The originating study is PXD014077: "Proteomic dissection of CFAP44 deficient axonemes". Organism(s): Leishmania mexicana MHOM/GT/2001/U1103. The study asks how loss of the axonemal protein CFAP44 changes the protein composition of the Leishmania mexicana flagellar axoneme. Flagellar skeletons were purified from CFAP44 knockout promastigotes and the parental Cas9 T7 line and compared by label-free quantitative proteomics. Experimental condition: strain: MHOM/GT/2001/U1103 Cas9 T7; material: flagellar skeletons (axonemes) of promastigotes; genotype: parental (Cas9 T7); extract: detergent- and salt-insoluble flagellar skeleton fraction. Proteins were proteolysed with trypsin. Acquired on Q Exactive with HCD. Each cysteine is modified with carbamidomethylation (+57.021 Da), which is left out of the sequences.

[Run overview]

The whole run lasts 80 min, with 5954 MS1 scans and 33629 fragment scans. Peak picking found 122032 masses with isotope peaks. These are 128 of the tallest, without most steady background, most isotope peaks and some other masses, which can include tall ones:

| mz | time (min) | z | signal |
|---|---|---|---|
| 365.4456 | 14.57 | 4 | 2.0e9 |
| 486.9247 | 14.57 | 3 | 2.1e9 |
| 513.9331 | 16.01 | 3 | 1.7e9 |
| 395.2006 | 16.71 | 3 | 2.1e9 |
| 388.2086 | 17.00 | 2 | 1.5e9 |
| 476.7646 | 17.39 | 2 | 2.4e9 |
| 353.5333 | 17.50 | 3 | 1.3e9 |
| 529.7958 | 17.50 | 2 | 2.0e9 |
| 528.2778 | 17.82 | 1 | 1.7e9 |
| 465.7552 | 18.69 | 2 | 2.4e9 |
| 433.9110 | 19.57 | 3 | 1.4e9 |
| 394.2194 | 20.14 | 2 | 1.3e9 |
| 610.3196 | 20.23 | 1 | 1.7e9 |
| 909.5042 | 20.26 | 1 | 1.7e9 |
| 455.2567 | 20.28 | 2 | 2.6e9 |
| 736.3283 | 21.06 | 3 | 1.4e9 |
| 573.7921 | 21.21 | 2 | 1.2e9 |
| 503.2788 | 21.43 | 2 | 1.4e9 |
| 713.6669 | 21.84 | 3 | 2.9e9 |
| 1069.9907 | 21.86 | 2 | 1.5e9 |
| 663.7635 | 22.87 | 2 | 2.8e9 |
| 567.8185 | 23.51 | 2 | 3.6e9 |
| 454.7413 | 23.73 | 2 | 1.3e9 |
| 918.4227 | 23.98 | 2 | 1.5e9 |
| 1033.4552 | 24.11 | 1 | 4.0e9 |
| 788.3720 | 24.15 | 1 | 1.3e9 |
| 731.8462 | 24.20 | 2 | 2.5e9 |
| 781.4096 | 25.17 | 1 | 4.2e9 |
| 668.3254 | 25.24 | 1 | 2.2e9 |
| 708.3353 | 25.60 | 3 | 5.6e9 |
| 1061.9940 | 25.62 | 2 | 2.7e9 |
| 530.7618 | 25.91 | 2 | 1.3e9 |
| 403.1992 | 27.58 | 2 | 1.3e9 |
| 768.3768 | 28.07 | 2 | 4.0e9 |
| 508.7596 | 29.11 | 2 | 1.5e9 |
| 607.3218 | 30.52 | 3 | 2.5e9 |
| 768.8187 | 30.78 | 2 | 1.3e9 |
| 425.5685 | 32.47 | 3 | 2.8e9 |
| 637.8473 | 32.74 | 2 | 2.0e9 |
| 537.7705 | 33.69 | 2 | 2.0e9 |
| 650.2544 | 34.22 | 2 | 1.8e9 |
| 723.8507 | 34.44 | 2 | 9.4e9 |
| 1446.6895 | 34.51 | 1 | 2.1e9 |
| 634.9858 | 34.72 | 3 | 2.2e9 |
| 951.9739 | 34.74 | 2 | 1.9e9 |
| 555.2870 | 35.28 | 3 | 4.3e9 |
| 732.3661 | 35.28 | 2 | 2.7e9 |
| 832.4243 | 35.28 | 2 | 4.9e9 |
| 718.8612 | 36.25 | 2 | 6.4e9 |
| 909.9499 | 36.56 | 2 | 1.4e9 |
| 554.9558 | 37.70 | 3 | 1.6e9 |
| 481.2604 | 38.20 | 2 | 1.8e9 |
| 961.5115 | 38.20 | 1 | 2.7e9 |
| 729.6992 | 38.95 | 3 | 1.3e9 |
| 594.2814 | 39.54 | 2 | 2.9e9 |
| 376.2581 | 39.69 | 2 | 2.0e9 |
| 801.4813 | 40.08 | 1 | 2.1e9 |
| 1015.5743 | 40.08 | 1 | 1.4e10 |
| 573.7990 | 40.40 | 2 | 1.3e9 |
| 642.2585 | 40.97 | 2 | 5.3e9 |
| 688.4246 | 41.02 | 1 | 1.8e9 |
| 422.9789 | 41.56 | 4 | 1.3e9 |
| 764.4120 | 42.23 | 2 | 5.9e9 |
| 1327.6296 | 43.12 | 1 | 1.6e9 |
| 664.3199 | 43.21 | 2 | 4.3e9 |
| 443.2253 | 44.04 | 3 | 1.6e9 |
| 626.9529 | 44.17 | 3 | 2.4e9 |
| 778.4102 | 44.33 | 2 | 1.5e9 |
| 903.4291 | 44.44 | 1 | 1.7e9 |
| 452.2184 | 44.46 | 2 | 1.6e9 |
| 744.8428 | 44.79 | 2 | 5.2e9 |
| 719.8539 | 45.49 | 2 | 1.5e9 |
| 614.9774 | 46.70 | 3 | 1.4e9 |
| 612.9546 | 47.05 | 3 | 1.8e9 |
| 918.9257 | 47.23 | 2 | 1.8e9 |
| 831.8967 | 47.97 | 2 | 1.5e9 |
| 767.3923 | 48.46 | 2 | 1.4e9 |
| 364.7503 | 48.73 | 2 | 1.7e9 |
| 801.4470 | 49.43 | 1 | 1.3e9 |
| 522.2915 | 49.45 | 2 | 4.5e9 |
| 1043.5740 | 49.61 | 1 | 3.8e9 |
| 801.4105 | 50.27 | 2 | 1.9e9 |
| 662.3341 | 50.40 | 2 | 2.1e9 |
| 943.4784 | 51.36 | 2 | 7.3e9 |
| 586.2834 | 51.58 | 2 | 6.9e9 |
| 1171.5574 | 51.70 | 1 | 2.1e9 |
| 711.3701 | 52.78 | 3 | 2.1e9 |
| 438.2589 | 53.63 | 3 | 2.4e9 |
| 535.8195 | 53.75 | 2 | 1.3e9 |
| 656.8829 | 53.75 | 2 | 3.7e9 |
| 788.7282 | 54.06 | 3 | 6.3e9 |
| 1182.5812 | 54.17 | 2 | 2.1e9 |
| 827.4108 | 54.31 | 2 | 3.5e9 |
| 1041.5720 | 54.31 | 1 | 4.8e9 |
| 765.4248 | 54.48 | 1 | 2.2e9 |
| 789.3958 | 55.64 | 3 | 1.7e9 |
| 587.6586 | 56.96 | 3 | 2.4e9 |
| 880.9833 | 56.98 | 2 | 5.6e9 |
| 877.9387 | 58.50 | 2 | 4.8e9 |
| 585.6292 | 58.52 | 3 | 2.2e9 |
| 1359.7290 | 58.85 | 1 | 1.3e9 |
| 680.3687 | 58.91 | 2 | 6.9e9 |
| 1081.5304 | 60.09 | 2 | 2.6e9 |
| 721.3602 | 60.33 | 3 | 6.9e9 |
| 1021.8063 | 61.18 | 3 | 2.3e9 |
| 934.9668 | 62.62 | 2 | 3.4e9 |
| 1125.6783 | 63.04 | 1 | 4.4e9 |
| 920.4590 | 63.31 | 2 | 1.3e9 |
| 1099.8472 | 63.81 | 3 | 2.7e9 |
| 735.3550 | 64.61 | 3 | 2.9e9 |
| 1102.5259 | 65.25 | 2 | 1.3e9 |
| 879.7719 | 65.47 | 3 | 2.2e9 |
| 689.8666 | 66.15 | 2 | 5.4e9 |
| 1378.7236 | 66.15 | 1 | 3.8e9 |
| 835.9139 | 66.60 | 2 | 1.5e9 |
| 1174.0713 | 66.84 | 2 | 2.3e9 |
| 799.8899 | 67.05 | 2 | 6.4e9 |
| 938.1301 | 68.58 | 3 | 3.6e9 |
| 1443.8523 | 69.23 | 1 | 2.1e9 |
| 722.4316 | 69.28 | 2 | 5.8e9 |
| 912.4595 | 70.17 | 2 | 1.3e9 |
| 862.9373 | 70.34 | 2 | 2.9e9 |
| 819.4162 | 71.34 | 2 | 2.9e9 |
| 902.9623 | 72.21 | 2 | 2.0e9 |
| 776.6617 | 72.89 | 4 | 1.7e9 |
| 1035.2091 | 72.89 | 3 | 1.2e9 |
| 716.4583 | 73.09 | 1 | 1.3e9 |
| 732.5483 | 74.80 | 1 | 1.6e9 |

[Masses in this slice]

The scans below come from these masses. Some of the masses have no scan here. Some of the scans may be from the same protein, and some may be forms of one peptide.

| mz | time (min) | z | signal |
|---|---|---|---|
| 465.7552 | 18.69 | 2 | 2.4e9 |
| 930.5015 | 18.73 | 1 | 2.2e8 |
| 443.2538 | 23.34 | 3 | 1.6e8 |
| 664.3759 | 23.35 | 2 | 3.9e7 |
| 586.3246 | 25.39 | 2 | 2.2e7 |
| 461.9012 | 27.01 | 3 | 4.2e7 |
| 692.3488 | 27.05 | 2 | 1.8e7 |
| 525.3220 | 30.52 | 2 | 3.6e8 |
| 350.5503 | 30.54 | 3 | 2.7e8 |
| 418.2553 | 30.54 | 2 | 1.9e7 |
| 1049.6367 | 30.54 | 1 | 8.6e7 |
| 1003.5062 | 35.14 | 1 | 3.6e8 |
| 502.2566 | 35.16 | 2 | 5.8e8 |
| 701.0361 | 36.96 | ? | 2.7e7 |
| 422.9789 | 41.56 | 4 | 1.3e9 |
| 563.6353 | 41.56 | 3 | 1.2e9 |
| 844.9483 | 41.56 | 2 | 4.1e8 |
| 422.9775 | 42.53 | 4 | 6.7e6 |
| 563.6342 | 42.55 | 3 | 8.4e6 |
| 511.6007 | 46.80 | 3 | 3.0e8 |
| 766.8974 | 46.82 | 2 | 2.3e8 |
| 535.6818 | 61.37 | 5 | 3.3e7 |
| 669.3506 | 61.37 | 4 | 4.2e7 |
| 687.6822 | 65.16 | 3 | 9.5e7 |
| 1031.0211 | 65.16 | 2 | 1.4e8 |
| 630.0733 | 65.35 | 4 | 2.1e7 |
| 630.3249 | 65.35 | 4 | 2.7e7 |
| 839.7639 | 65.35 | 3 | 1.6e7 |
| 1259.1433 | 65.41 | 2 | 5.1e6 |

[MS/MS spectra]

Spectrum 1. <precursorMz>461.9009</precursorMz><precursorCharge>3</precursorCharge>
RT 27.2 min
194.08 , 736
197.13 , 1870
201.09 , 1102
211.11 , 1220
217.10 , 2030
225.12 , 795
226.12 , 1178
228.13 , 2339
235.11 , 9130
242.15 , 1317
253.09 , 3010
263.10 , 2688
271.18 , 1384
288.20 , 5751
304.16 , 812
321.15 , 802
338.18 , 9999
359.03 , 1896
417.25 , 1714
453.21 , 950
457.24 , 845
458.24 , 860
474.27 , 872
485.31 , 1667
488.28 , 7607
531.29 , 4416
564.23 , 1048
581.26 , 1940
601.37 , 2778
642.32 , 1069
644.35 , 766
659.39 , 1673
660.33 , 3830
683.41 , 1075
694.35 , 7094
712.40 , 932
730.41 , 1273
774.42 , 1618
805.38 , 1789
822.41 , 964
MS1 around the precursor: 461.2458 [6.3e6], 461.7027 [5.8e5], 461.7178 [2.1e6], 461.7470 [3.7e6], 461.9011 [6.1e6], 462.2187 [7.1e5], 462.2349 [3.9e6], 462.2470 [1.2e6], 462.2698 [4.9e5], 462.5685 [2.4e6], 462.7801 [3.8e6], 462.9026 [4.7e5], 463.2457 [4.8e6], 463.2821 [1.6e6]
Identified fragments: 288.20 [y2 +LR]; 417.25 [y3 +E]; 488.28 [y4 +A]; 601.37 [y5 +L]; 730.41 [y6 +E]; 253.09 [b2 +HD]; 271.18 [y2-NH3]; 712.40 [y6-H2O]
Assignment: HDKTGDELAELR
Estimated confidence: 99%
From: Paraflagellar rod protein 2C (LMXM_16_1430, E9AQV6)

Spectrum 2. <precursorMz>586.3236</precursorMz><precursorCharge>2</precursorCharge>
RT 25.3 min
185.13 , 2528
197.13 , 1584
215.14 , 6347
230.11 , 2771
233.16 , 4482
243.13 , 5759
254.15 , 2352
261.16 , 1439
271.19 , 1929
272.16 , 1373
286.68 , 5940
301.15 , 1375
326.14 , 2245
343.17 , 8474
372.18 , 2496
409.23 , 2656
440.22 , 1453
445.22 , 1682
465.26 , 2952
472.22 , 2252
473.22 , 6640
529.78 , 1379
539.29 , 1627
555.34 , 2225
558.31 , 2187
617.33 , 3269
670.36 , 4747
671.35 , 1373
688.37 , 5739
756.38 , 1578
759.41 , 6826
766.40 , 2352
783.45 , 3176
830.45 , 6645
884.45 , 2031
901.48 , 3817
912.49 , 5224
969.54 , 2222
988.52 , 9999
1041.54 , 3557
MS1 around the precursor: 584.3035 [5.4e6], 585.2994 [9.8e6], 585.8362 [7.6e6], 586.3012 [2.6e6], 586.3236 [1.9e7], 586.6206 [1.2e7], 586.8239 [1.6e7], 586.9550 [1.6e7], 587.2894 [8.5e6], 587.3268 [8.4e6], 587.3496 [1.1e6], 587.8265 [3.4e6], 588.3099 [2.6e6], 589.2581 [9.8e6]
Identified fragments: 286.68 [y4++]; 465.26 [y7++ +EID]; 529.78 [y8++ +E]; 243.13 [b2 +LE]; 372.18 [b3 +E]; 756.38 [b6 +IDR]; 884.45 [b7 +Q]; 555.34 [y4-NH3]; 670.36 [y5-NH3]; 783.45 [y6-NH3]; 912.49 [y7-NH3]; 1041.54 [y8-NH3]; 215.14 [a2]
Assignment: LEEIDRQIR
Estimated confidence: 95%
From: Paraflagellar rod protein 2C (LMXM_16_1430, E9AQV6)
Another precursor seems to contribute: RADPVFDDNYRPHR/3 at m/z 586.62, with 343.17 [b3]; 409.23 [y3]; 440.22 [b4]; 539.29 [b5]

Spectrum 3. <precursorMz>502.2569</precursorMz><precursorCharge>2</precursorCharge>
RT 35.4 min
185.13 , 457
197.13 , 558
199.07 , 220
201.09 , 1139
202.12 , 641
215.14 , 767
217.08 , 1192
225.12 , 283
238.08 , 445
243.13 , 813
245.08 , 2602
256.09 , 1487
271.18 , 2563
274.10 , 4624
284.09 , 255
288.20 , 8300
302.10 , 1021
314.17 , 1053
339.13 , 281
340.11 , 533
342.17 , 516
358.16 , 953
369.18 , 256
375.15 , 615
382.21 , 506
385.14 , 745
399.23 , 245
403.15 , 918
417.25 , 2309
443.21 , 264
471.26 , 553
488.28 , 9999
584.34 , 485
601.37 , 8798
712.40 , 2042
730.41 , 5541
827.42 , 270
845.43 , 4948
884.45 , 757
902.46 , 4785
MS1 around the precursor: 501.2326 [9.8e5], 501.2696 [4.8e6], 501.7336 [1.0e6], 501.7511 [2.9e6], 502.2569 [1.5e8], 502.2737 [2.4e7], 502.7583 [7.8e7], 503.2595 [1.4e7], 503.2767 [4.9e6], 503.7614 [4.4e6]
Relative to scan 1, the neutral mass is about 380.18 Da lighter. The peaks in common include scan 1's y2, y3, y4, y5 and y6.
Identified fragments: 288.20 [y2 +LR]; 417.25 [y3 +E]; 488.28 [y4 +A]; 601.37 [y5 +L]; 730.41 [y6 +E]; 845.43 [y7 +D]; 902.46 [y8 +G]; 274.10 [b3 +TGD]; 403.15 [b4 +E]; 271.18 [y2-NH3]; 399.23 [y3-H2O]; 471.26 [y4-NH3]; 584.34 [y5-NH3]; 712.40 [y6-H2O]; 827.42 [y7-H2O]; 884.45 [y8-H2O]; 256.09 [b3-H2O]; 385.14 [b4-H2O]; 375.15 [a4]; 185.13 [int LA]; 201.09 [int AE]; 215.14 [int EL-CO]; 217.08 [int DE-CO]; 225.12 [int EL-H2O]; 243.13 [int EL]; 245.08 [int DE]; 284.09 [int GDE-H2O]; 302.10 [int GDE]; 314.17 [int ELA]; 358.16 [int DEL]; 443.21 [int ELAE]
Assignment: TGDELAELR
Estimated confidence: 99%
From: Paraflagellar rod protein 2C (LMXM_16_1430, E9AQV6)

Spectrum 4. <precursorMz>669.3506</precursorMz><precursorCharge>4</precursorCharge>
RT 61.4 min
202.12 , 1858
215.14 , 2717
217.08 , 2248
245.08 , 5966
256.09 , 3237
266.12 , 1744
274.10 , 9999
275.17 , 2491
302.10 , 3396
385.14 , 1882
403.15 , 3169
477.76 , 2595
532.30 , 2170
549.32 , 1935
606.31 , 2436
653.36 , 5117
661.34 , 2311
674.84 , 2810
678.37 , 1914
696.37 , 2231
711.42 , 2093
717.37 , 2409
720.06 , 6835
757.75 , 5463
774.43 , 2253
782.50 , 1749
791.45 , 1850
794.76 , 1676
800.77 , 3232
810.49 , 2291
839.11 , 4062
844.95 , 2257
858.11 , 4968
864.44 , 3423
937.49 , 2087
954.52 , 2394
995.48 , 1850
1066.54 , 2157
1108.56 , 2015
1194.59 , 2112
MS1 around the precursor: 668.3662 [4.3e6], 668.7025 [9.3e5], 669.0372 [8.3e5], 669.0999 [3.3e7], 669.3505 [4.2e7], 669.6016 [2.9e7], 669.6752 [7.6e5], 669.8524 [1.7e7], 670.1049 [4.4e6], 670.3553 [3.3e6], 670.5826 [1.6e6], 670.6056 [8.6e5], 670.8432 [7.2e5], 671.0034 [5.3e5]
Identified fragments: 549.32 [y4]; 275.17 [y4++]; 678.37 [y5 +E]; 791.45 [y6 +L]; 954.52 [y7 +Y]; 477.76 [y7++]; 606.31 [y9++ +QE]; 674.84 [y10++ +H]; 844.95 [y13++ +LQV]; 653.36 [y15+++ +LR]; 696.37 [y16+++ +E]; 720.06 [y17+++ +A]; 757.75 [y18+++ +L]; 800.77 [y19+++ +E]; 839.11 [y20+++ +D]; 858.11 [y21+++ +G]; 274.10 [b3 +TGD]; 403.15 [b4 +E]; 532.30 [y4-NH3]; 661.34 [y5-NH3]; 774.43 [y6-NH3]; 937.49 [y7-NH3]; 1066.54 [y8-NH3]; 1194.59 [y9-NH3]; 256.09 [b3-H2O]; 385.14 [b4-H2O]; 217.08 [int DE-CO]; 245.08 [int DE]; 266.12 [int HQ]; 302.10 [int GDE]
Assignment: TGDELAELRLQVHQEYLEAFRR selected as M+1
Estimated confidence: 99%
From: Paraflagellar rod protein 2C (LMXM_16_1430, E9AQV6)

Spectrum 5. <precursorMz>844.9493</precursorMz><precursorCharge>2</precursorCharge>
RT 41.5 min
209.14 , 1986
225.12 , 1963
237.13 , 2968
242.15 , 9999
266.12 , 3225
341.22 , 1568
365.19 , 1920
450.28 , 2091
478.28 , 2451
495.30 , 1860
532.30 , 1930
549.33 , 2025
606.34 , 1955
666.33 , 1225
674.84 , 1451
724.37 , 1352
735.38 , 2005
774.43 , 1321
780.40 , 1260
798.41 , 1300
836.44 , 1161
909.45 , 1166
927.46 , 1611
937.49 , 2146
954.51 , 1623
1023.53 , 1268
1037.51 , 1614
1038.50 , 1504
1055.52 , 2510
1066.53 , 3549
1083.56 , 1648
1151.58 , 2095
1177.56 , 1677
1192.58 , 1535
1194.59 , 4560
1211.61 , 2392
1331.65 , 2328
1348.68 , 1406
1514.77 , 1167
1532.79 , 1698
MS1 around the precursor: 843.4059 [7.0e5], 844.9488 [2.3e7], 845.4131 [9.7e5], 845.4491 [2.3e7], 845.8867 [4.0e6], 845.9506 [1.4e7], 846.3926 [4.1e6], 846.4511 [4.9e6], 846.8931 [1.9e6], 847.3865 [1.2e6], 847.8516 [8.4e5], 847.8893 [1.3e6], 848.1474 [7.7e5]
Identified fragments: 549.33 [y4]; 954.51 [y7 +YLE]; 1083.56 [y8 +E]; 1348.68 [y10 +HQ]; 674.84 [y10++]; 724.37 [y11++ +V]; 242.15 [b2 +LQ]; 341.22 [b3 +V]; 478.28 [b4 +H]; 606.34 [b5 +Q]; 735.38 [b6 +E]; 1211.61 [b10]; 1514.77 [b12 +FR]; 532.30 [y4-NH3]; 774.43 [y6-NH3]; 937.49 [y7-NH3]; 1066.53 [y8-NH3]; 1331.65 [y10-NH3]; 666.33 [y10-NH3++]; 225.12 [b2-NH3]; 450.28 [a4]; 836.44 [p-NH3++]; 209.14 [int VH-CO]; 237.13 [int VH]; 266.12 [int HQ]; 365.19 [int QVH]
Assignment: LQVHQEYLEAFRR
Estimated confidence: 99%
From: Paraflagellar rod protein 2C (LMXM_16_1430, E9AQV6)

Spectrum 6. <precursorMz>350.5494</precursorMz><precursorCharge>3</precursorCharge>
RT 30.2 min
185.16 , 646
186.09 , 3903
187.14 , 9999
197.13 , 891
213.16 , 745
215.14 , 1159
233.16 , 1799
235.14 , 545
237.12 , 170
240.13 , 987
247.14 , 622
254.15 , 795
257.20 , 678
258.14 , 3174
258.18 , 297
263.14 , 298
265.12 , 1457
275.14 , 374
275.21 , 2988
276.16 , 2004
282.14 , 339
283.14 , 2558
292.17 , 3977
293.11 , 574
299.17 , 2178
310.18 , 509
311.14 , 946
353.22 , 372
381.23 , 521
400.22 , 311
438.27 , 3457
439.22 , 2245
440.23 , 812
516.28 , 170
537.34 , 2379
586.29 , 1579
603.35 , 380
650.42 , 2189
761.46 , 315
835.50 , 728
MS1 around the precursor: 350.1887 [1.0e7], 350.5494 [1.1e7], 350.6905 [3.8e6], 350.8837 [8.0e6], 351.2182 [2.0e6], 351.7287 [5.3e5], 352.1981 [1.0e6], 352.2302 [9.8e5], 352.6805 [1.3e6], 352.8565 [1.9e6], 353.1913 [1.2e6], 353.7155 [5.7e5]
Identified fragments: 275.21 [y2 +KK]; 438.27 [y3 +Y]; 537.34 [y4 +V]; 650.42 [y5 +L]; 835.50 [y7 +GQ]; 215.14 [b2 +TL]; 400.22 [b4 +GQ]; 257.20 [y2-H2O]; 258.18 [y2-NH3]; 761.46 [y6-NH3]; 381.23 [y6-NH3++]; 197.13 [b2-H2O]; 254.15 [b3-H2O]; 187.14 [a2]; 185.16 [int LV-CO]; 186.09 [int GQ]; 213.16 [int LV]; 235.14 [int VY-CO]; 263.14 [int VY]; 292.17 [int YK]; 299.17 [int LGQ]
Assignment: TLGQLVYKK
Estimated confidence: 99%
From: Paraflagellar rod protein 2C (LMXM_16_1430, E9AQV6)

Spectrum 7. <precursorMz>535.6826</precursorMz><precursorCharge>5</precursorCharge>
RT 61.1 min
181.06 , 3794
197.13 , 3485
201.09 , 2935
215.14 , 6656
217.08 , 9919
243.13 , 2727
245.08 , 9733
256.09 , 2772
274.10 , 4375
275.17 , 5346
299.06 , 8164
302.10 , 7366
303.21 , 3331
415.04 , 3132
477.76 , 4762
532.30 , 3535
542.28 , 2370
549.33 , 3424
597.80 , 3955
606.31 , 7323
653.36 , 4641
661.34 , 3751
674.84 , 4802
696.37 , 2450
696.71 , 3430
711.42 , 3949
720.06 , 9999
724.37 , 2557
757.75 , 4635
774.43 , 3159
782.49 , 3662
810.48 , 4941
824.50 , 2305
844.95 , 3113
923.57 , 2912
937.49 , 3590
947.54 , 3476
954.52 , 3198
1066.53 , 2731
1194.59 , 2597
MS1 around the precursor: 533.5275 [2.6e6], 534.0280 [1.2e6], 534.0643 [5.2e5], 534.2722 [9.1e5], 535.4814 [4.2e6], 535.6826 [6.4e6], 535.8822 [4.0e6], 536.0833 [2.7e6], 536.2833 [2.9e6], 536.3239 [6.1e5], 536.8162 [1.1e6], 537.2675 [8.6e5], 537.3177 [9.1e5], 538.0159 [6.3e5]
Identified fragments: 549.33 [y4]; 275.17 [y4++]; 954.52 [y7 +YLE]; 477.76 [y7++]; 542.28 [y8++ +E]; 606.31 [y9++ +Q]; 674.84 [y10++ +H]; 724.37 [y11++ +V]; 844.95 [y13++ +LQ]; 653.36 [y15+++ +LR]; 696.37 [y16+++ +E]; 720.06 [y17+++ +A]; 757.75 [y18+++ +L]; 274.10 [b3 +TGD]; 532.30 [y4-NH3]; 661.34 [y5-NH3]; 774.43 [y6-NH3]; 937.49 [y7-NH3]; 1066.53 [y8-NH3]; 1194.59 [y9-NH3]; 597.80 [y9-NH3++]; 256.09 [b3-H2O]; 201.09 [int AE]; 215.14 [int EL-CO]; 217.08 [int DE-CO]; 243.13 [int EL]; 245.08 [int DE]; 302.10 [int GDE]; 696.71 [y16+++ 13C]
Assignment: TGDELAELRLQVHQEYLEAFRR selected as M+1
Estimated confidence: 99%
From: Paraflagellar rod protein 2C (LMXM_16_1430, E9AQV6)

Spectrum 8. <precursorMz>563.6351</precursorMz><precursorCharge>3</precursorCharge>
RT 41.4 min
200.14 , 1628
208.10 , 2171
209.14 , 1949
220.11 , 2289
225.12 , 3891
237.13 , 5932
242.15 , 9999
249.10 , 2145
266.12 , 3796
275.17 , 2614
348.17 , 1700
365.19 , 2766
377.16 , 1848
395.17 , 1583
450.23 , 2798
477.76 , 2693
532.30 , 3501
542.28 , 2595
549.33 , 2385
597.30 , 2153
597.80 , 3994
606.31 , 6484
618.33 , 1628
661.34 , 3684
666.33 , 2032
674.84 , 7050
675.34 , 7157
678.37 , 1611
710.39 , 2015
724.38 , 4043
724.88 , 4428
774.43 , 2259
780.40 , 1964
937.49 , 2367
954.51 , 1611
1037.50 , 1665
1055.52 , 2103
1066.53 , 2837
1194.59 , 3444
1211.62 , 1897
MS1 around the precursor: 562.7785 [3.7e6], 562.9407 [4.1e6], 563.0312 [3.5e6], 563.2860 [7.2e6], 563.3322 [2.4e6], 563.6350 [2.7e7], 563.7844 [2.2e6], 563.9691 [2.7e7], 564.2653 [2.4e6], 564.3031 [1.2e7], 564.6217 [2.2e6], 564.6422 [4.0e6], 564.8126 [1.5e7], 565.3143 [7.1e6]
The same neutral mass as scan 5, in a different charge state and at about the same time. Recurring here: scan 5's b2, y4, y7, y10++ and y11++.
Identified fragments: 549.33 [y4]; 275.17 [y4++]; 678.37 [y5 +E]; 954.51 [y7 +YL]; 477.76 [y7++]; 542.28 [y8++ +E]; 674.84 [y10++ +HQ]; 450.23 [y10+++]; 724.38 [y11++ +V]; 242.15 [b2 +LQ]; 532.30 [y4-NH3]; 661.34 [y5-NH3]; 774.43 [y6-NH3]; 937.49 [y7-NH3]; 1066.53 [y8-NH3]; 666.33 [y10-NH3++]; 225.12 [b2-NH3]; 597.30 [b10-H2O++]; 209.14 [int VH-CO]; 237.13 [int VH]; 266.12 [int HQ]; 365.19 [int QVH]; 377.16 [int HQE-H2O]; 395.17 [int HQE]; 675.34 [y10++ 13C]; 724.88 [y11++ 13C]
Assignment: LQVHQEYLEAFRR
Estimated confidence: 99%
From: Paraflagellar rod protein 2C (LMXM_16_1430, E9AQV6)

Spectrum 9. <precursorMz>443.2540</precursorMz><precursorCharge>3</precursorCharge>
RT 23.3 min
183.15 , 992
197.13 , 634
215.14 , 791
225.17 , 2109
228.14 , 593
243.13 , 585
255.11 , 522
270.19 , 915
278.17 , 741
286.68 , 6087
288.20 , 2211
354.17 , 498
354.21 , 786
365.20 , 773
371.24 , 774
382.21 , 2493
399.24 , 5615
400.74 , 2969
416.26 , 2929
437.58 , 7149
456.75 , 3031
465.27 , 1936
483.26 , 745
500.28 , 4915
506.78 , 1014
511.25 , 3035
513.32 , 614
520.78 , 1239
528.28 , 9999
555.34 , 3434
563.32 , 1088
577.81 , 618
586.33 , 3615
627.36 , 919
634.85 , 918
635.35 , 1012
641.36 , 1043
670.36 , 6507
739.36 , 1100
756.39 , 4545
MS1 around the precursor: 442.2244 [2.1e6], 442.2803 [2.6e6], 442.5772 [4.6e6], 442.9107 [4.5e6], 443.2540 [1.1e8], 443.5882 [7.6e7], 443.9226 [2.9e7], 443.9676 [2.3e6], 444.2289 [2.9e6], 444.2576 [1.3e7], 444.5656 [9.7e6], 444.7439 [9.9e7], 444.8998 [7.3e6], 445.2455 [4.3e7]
Relative to scan 2, the neutral mass is about 156.11 Da heavier. The peaks in common include that scan's y4++. Moved by the same mass: scan 2's b2 to 399.24 (b3 here), b3 to 528.28 (b4 here).
Identified fragments: 288.20 [y2 +IR]; 416.26 [y3 +Q]; 286.68 [y4++ +R]; 400.74 [y6++ +ID]; 586.33 [y9++ +LEE]; 270.19 [b2 +RL]; 399.24 [b3 +E]; 528.28 [b4 +E]; 641.36 [b5 +I]; 756.39 [b6 +D]; 456.75 [b7++ +R]; 520.78 [b8++ +Q]; 555.34 [y4-NH3]; 278.17 [y4-NH3++]; 670.36 [y5-NH3]; 577.81 [y9-NH3++]; 382.21 [b3-NH3]; 511.25 [b4-NH3]; 739.36 [b6-NH3]; 371.24 [a3]; 500.28 [a4]; 437.58 [p-NH3+++]; 215.14 [int LE-CO]; 243.13 [int LE]
Assignment: RLEEIDRQIR
Estimated confidence: 99%
From: Paraflagellar rod protein 2C (LMXM_16_1430, E9AQV6)

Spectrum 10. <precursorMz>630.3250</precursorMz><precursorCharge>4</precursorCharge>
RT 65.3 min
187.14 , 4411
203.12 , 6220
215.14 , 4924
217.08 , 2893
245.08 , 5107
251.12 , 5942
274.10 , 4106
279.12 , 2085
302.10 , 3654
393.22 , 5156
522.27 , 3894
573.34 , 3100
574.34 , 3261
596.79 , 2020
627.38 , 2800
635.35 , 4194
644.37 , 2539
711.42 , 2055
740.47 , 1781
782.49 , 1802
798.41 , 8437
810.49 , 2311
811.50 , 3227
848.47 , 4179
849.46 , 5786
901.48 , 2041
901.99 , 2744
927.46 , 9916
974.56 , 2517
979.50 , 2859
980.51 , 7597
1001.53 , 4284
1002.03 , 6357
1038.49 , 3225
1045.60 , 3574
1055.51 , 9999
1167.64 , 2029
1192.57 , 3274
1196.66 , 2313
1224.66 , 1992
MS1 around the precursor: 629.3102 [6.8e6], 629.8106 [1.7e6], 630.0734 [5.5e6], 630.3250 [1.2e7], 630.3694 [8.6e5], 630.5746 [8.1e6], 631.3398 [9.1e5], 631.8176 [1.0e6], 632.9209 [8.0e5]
Identified fragments: 393.22 [y3 +AFR]; 522.27 [y4 +E]; 635.35 [y5 +L]; 798.41 [y6 +Y]; 927.46 [y7 +E]; 1055.51 [y8 +Q]; 1192.57 [y9 +H]; 596.79 [y9++]; 901.48 [y14++]; 1001.53 [y16++ +AE]; 274.10 [b3 +TGD]; 1038.49 [y8-NH3]; 302.10 [int GDE]; 901.99 [y14++ 13C]; 1002.03 [y16++ 13C]
Assignment: TGDELAELRLQVHQEYLEAFR selected as M+1
Estimated confidence: 99%
From: Paraflagellar rod protein 2C (LMXM_16_1430, E9AQV6)

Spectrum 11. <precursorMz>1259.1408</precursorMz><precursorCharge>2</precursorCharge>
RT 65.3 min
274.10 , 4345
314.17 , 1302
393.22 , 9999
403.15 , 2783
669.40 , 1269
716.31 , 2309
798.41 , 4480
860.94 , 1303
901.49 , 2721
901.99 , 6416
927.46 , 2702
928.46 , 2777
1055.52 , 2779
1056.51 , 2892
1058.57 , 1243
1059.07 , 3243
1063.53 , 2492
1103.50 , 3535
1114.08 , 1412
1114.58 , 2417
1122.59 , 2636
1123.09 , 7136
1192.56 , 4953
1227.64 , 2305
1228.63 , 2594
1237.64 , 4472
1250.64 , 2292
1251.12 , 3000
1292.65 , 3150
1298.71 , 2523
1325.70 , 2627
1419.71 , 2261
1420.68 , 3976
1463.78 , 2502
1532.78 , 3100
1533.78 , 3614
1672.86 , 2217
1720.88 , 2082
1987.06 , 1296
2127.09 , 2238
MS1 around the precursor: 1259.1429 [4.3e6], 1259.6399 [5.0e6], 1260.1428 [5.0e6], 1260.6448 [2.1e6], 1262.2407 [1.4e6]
Identified fragments: 393.22 [y3 +AFR]; 798.41 [y6 +YLE]; 927.46 [y7 +E]; 1055.52 [y8 +Q]; 1192.56 [y9 +H]; 1419.71 [y11 +QV]; 1532.78 [y12 +L]; 901.49 [y14++ +LR]; 1122.59 [y18++]; 274.10 [b3 +TGD]; 403.15 [b4 +E]; 716.31 [b7 +LAE]; 1325.70 [b12]; 1114.08 [y18-NH3++]; 1250.64 [p-NH3++]; 314.17 [int ELA]; 928.46 [y7 13C]; 1114.58 [y18-NH3++ 13C]; 1533.78 [y12 13C]
Assignment: TGDELAELRLQVHQEYLEAFR
Estimated confidence: 99%
From: Paraflagellar rod protein 2C (LMXM_16_1430, E9AQV6)

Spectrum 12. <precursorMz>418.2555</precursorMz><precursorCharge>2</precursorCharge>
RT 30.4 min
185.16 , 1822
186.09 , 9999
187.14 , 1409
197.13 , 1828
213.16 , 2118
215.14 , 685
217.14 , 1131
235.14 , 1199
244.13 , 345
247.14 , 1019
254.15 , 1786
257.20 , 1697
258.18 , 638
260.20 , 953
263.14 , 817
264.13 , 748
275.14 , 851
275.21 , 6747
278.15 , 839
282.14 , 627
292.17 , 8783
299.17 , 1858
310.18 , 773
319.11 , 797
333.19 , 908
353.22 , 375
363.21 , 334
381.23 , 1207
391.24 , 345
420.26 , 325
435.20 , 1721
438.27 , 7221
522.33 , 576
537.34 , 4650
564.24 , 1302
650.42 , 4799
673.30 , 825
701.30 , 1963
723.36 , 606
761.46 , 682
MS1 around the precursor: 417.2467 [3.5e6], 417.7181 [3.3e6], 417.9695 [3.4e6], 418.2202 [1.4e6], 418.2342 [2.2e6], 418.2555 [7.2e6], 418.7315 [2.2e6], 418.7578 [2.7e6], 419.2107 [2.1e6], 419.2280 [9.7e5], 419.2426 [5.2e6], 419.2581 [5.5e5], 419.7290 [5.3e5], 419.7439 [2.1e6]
Compared with scan 6, this peptide measures about 214.13 Da lighter. The two peak together, so the shorter may have broken off the longer in the ion source. The peaks in common include that scan's y2, y3, y4 and y5. Shifted by that mass: that scan's b4 to 186.09 (b2 here).
Identified fragments: 275.21 [y2 +KK]; 438.27 [y3 +Y]; 537.34 [y4 +V]; 650.42 [y5 +L]; 186.09 [b2 +GQ]; 299.17 [b3 +L]; 257.20 [y2-H2O]; 258.18 [y2-NH3]; 420.26 [y3-H2O]; 761.46 [y6-NH3]; 381.23 [y6-NH3++]; 282.14 [b3-NH3]; 185.16 [int LV-CO]; 213.16 [int LV]; 235.14 [int VY-CO]; 263.14 [int VY]; 292.17 [int YK]; 391.24 [int VYK]
Assignment: GQLVYKK
Estimated confidence: 95%
From: Paraflagellar rod protein 2C (LMXM_16_1430, E9AQV6)

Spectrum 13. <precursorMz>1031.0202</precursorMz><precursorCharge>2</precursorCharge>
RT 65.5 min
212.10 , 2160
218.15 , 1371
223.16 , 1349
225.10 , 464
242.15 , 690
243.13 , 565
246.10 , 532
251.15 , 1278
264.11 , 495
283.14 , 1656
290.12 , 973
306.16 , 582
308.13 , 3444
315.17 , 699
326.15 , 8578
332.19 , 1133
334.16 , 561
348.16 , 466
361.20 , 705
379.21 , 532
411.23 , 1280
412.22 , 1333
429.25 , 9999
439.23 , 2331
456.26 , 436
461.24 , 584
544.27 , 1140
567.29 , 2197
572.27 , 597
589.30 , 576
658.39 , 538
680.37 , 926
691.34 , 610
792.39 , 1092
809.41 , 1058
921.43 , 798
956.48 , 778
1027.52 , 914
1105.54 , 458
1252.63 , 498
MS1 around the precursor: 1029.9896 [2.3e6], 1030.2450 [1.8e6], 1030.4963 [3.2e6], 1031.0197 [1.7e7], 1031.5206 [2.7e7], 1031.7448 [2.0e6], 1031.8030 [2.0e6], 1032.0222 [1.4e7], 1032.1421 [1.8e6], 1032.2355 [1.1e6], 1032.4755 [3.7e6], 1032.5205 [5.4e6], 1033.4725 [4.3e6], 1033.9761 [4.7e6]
Identified fragments: 218.15 [y2 +AK]; 332.19 [y3 +N]; 429.25 [y4 +P]; 544.27 [y5 +D]; 691.34 [y6 +F]; 792.39 [y7 +T]; 921.43 [y8 +E]; 1252.63 [y11 +FAI]; 326.15 [b3 +TSH]; 439.23 [b4 +I]; 567.29 [b5 +Q]; 680.37 [b6 +L]; 809.41 [b7 +E]; 956.48 [b8 +F]; 1027.52 [b9 +A]; 315.17 [y3-NH3]; 411.23 [y4-H2O]; 412.22 [y4-NH3]; 308.13 [b3-H2O]; 212.10 [int PN]; 223.16 [int HI-CO]; 225.10 [int SH]; 242.15 [int IQ]; 243.13 [int LE]; 251.15 [int HI]; 283.14 [int PNA]; 379.21 [int HIQ]; 461.24 [int LEFA]
Assignment: TSHIQLEFAIETFDPNAK
Estimated confidence: 99%
From: Paraflagellar rod protein 2C (LMXM_16_1430, E9AQV6)

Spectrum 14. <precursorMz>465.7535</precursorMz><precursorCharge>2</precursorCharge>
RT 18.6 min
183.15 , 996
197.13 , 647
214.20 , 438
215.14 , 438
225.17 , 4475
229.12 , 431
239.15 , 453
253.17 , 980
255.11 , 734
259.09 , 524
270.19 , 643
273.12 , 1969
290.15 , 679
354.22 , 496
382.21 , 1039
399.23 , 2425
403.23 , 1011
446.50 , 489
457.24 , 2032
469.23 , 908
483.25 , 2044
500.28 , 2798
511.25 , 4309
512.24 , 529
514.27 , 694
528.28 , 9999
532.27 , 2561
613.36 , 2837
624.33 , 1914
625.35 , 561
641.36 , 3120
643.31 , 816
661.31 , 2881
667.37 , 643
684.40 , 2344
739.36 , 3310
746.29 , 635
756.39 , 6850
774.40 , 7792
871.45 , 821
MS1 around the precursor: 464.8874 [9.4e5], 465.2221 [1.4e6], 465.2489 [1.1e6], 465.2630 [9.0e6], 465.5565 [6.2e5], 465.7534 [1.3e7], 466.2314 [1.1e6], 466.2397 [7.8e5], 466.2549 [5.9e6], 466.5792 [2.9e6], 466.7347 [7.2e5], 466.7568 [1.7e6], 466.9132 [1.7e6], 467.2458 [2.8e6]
Relative to scan 9, this peptide measures about 397.25 Da lighter. Recurring here: scan 9's b2, b3, b4, b5 and b6.
Identified fragments: 290.15 [y2 +DR]; 403.23 [y3 +I]; 532.27 [y4 +E]; 661.31 [y5 +E]; 774.40 [y6 +L]; 270.19 [b2 +RL]; 399.23 [b3 +E]; 528.28 [b4 +E]; 641.36 [b5 +I]; 756.39 [b6 +D]; 273.12 [y2-NH3]; 514.27 [y4-H2O]; 643.31 [y5-H2O]; 253.17 [b2-NH3]; 382.21 [b3-NH3]; 511.25 [b4-NH3]; 624.33 [b5-NH3]; 739.36 [b6-NH3]; 500.28 [a4]; 613.36 [a5]; 457.24 [p-NH3++]; 229.12 [int ID]; 259.09 [int EE]
Assignment: RLEEIDR
Estimated confidence: 99%
From: Paraflagellar rod protein 2C (LMXM_16_1430, E9AQV6)

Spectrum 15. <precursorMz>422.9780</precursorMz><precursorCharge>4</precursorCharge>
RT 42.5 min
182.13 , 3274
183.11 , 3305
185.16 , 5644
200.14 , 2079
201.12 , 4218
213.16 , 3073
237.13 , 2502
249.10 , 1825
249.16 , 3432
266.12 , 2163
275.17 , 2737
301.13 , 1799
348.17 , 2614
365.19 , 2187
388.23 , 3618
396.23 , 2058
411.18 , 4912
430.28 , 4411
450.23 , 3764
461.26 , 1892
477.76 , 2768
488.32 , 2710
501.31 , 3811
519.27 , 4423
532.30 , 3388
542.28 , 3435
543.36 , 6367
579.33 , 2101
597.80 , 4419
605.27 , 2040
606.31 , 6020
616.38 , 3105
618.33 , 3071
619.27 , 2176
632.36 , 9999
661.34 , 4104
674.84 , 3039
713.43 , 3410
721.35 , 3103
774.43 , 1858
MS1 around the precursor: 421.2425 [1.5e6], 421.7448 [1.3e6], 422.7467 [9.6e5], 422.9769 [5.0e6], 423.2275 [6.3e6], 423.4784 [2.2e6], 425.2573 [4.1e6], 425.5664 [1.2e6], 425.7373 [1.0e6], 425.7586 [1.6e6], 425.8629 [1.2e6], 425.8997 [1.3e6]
The same neutral mass as scan 8, in a different charge state. The peaks in common include scan 8's y4++, y7++, y8++, y10++ and y10+++.
Identified fragments: 275.17 [y4++]; 396.23 [y6++ +LE]; 477.76 [y7++ +Y]; 542.28 [y8++ +E]; 674.84 [y10++ +HQ]; 450.23 [y10+++]; 461.26 [y3-NH3]; 532.30 [y4-NH3]; 661.34 [y5-NH3]; 774.43 [y6-NH3]; 365.19 [int QVH]
Assignment: LQVHQEYLEAFRR
Estimated confidence: 99%
From: Paraflagellar rod protein 2C (LMXM_16_1430, E9AQV6)

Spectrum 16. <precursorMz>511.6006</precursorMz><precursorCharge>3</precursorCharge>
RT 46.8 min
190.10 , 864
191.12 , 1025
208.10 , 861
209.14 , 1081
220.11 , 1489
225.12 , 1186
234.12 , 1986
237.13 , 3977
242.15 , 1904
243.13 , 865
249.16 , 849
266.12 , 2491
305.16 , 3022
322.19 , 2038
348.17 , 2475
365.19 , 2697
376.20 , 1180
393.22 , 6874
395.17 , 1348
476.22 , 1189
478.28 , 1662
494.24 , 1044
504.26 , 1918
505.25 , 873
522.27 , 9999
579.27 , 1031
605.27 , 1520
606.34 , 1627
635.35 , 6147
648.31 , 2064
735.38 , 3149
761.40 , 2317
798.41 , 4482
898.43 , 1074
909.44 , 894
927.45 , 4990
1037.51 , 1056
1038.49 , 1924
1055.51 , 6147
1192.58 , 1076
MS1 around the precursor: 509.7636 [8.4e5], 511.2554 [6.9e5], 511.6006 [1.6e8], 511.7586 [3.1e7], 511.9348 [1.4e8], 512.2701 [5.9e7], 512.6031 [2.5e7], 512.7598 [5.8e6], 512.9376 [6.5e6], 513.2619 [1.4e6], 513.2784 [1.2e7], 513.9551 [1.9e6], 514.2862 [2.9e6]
Compared with scan 8, the neutral mass is about 156.10 Da lighter. Shared peaks include that scan's b2. Moved by the same mass: scan 8's y4 to 393.22 (y3 here), y5 to 522.27 (y4 here), y7 to 798.41 (y6 here).
Identified fragments: 322.19 [y2 +FR]; 393.22 [y3 +A]; 522.27 [y4 +E]; 635.35 [y5 +L]; 798.41 [y6 +Y]; 927.45 [y7 +E]; 1055.51 [y8 +Q]; 1192.58 [y9 +H]; 242.15 [b2 +LQ]; 478.28 [b4 +VH]; 606.34 [b5 +Q]; 735.38 [b6 +E]; 898.43 [b7 +Y]; 305.16 [y2-NH3]; 376.20 [y3-NH3]; 504.26 [y4-H2O]; 909.44 [y7-H2O]; 1037.51 [y8-H2O]; 1038.49 [y8-NH3]; 225.12 [b2-NH3]; 209.14 [int VH-CO]; 237.13 [int VH]; 243.13 [int LE]; 266.12 [int HQ]; 365.19 [int QVH]; 395.17 [int HQE]; 494.24 [int VHQE]
Assignment: LQVHQEYLEAFR
Estimated confidence: 99%
From: Paraflagellar rod protein 2C (LMXM_16_1430, E9AQV6)

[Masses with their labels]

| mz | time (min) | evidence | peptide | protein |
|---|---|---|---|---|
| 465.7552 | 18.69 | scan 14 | RLEEIDR | Paraflagellar rod protein 2C (E9AQV6) |
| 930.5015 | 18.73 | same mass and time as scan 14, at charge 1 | RLEEIDR | Paraflagellar rod protein 2C (E9AQV6) |
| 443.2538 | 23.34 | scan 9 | RLEEIDRQIR | Paraflagellar rod protein 2C (E9AQV6) |
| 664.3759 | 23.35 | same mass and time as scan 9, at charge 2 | RLEEIDRQIR | Paraflagellar rod protein 2C (E9AQV6) |
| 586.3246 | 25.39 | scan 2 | LEEIDRQIR | Paraflagellar rod protein 2C (E9AQV6) |
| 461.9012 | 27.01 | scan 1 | HDKTGDELAELR | Paraflagellar rod protein 2C (E9AQV6) |
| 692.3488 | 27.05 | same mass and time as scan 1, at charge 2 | HDKTGDELAELR | Paraflagellar rod protein 2C (E9AQV6) |
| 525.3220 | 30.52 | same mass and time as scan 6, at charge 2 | TLGQLVYKK | Paraflagellar rod protein 2C (E9AQV6) |
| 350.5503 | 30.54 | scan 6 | TLGQLVYKK | Paraflagellar rod protein 2C (E9AQV6) |
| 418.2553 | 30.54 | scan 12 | GQLVYKK | Paraflagellar rod protein 2C (E9AQV6) |
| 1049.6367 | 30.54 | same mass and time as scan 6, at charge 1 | TLGQLVYKK | Paraflagellar rod protein 2C (E9AQV6) |
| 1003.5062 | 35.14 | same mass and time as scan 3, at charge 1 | TGDELAELR | Paraflagellar rod protein 2C (E9AQV6) |
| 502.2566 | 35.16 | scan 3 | TGDELAELR | Paraflagellar rod protein 2C (E9AQV6) |
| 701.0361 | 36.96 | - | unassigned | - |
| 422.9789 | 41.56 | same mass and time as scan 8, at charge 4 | LQVHQEYLEAFRR | Paraflagellar rod protein 2C (E9AQV6) |
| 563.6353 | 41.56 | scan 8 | LQVHQEYLEAFRR | Paraflagellar rod protein 2C (E9AQV6) |
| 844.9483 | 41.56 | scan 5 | LQVHQEYLEAFRR | Paraflagellar rod protein 2C (E9AQV6) |
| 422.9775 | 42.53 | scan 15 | LQVHQEYLEAFRR | Paraflagellar rod protein 2C (E9AQV6) |
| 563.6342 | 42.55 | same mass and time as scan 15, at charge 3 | LQVHQEYLEAFRR | Paraflagellar rod protein 2C (E9AQV6) |
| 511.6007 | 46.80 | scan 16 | LQVHQEYLEAFR | Paraflagellar rod protein 2C (E9AQV6) |
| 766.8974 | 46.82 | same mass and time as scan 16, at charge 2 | LQVHQEYLEAFR | Paraflagellar rod protein 2C (E9AQV6) |
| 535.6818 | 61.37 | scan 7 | TGDELAELRLQVHQEYLEAFRR selected as M+1 | Paraflagellar rod protein 2C (E9AQV6) |
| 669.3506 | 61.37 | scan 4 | TGDELAELRLQVHQEYLEAFRR selected as M+1 | Paraflagellar rod protein 2C (E9AQV6) |
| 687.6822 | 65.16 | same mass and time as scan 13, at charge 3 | TSHIQLEFAIETFDPNAK | Paraflagellar rod protein 2C (E9AQV6) |
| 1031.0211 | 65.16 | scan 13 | TSHIQLEFAIETFDPNAK | Paraflagellar rod protein 2C (E9AQV6) |
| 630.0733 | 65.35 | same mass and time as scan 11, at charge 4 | TGDELAELRLQVHQEYLEAFR | Paraflagellar rod protein 2C (E9AQV6) |
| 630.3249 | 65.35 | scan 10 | TGDELAELRLQVHQEYLEAFR selected as M+1 | Paraflagellar rod protein 2C (E9AQV6) |
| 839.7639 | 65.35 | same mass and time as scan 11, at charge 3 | TGDELAELRLQVHQEYLEAFR | Paraflagellar rod protein 2C (E9AQV6) |
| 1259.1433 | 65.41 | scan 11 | TGDELAELRLQVHQEYLEAFR | Paraflagellar rod protein 2C (E9AQV6) |

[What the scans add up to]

- Scans 1, 2, 3, 4, 5, 6, 7, 8, 9, 10, 11, 12, 13, 14, 15 and 16: 12 peptides of Paraflagellar rod protein 2C (LMXM_16_1430, E9AQV6). These scans cover residues 493-517, 521-529 and 532-559 of its 668 residues.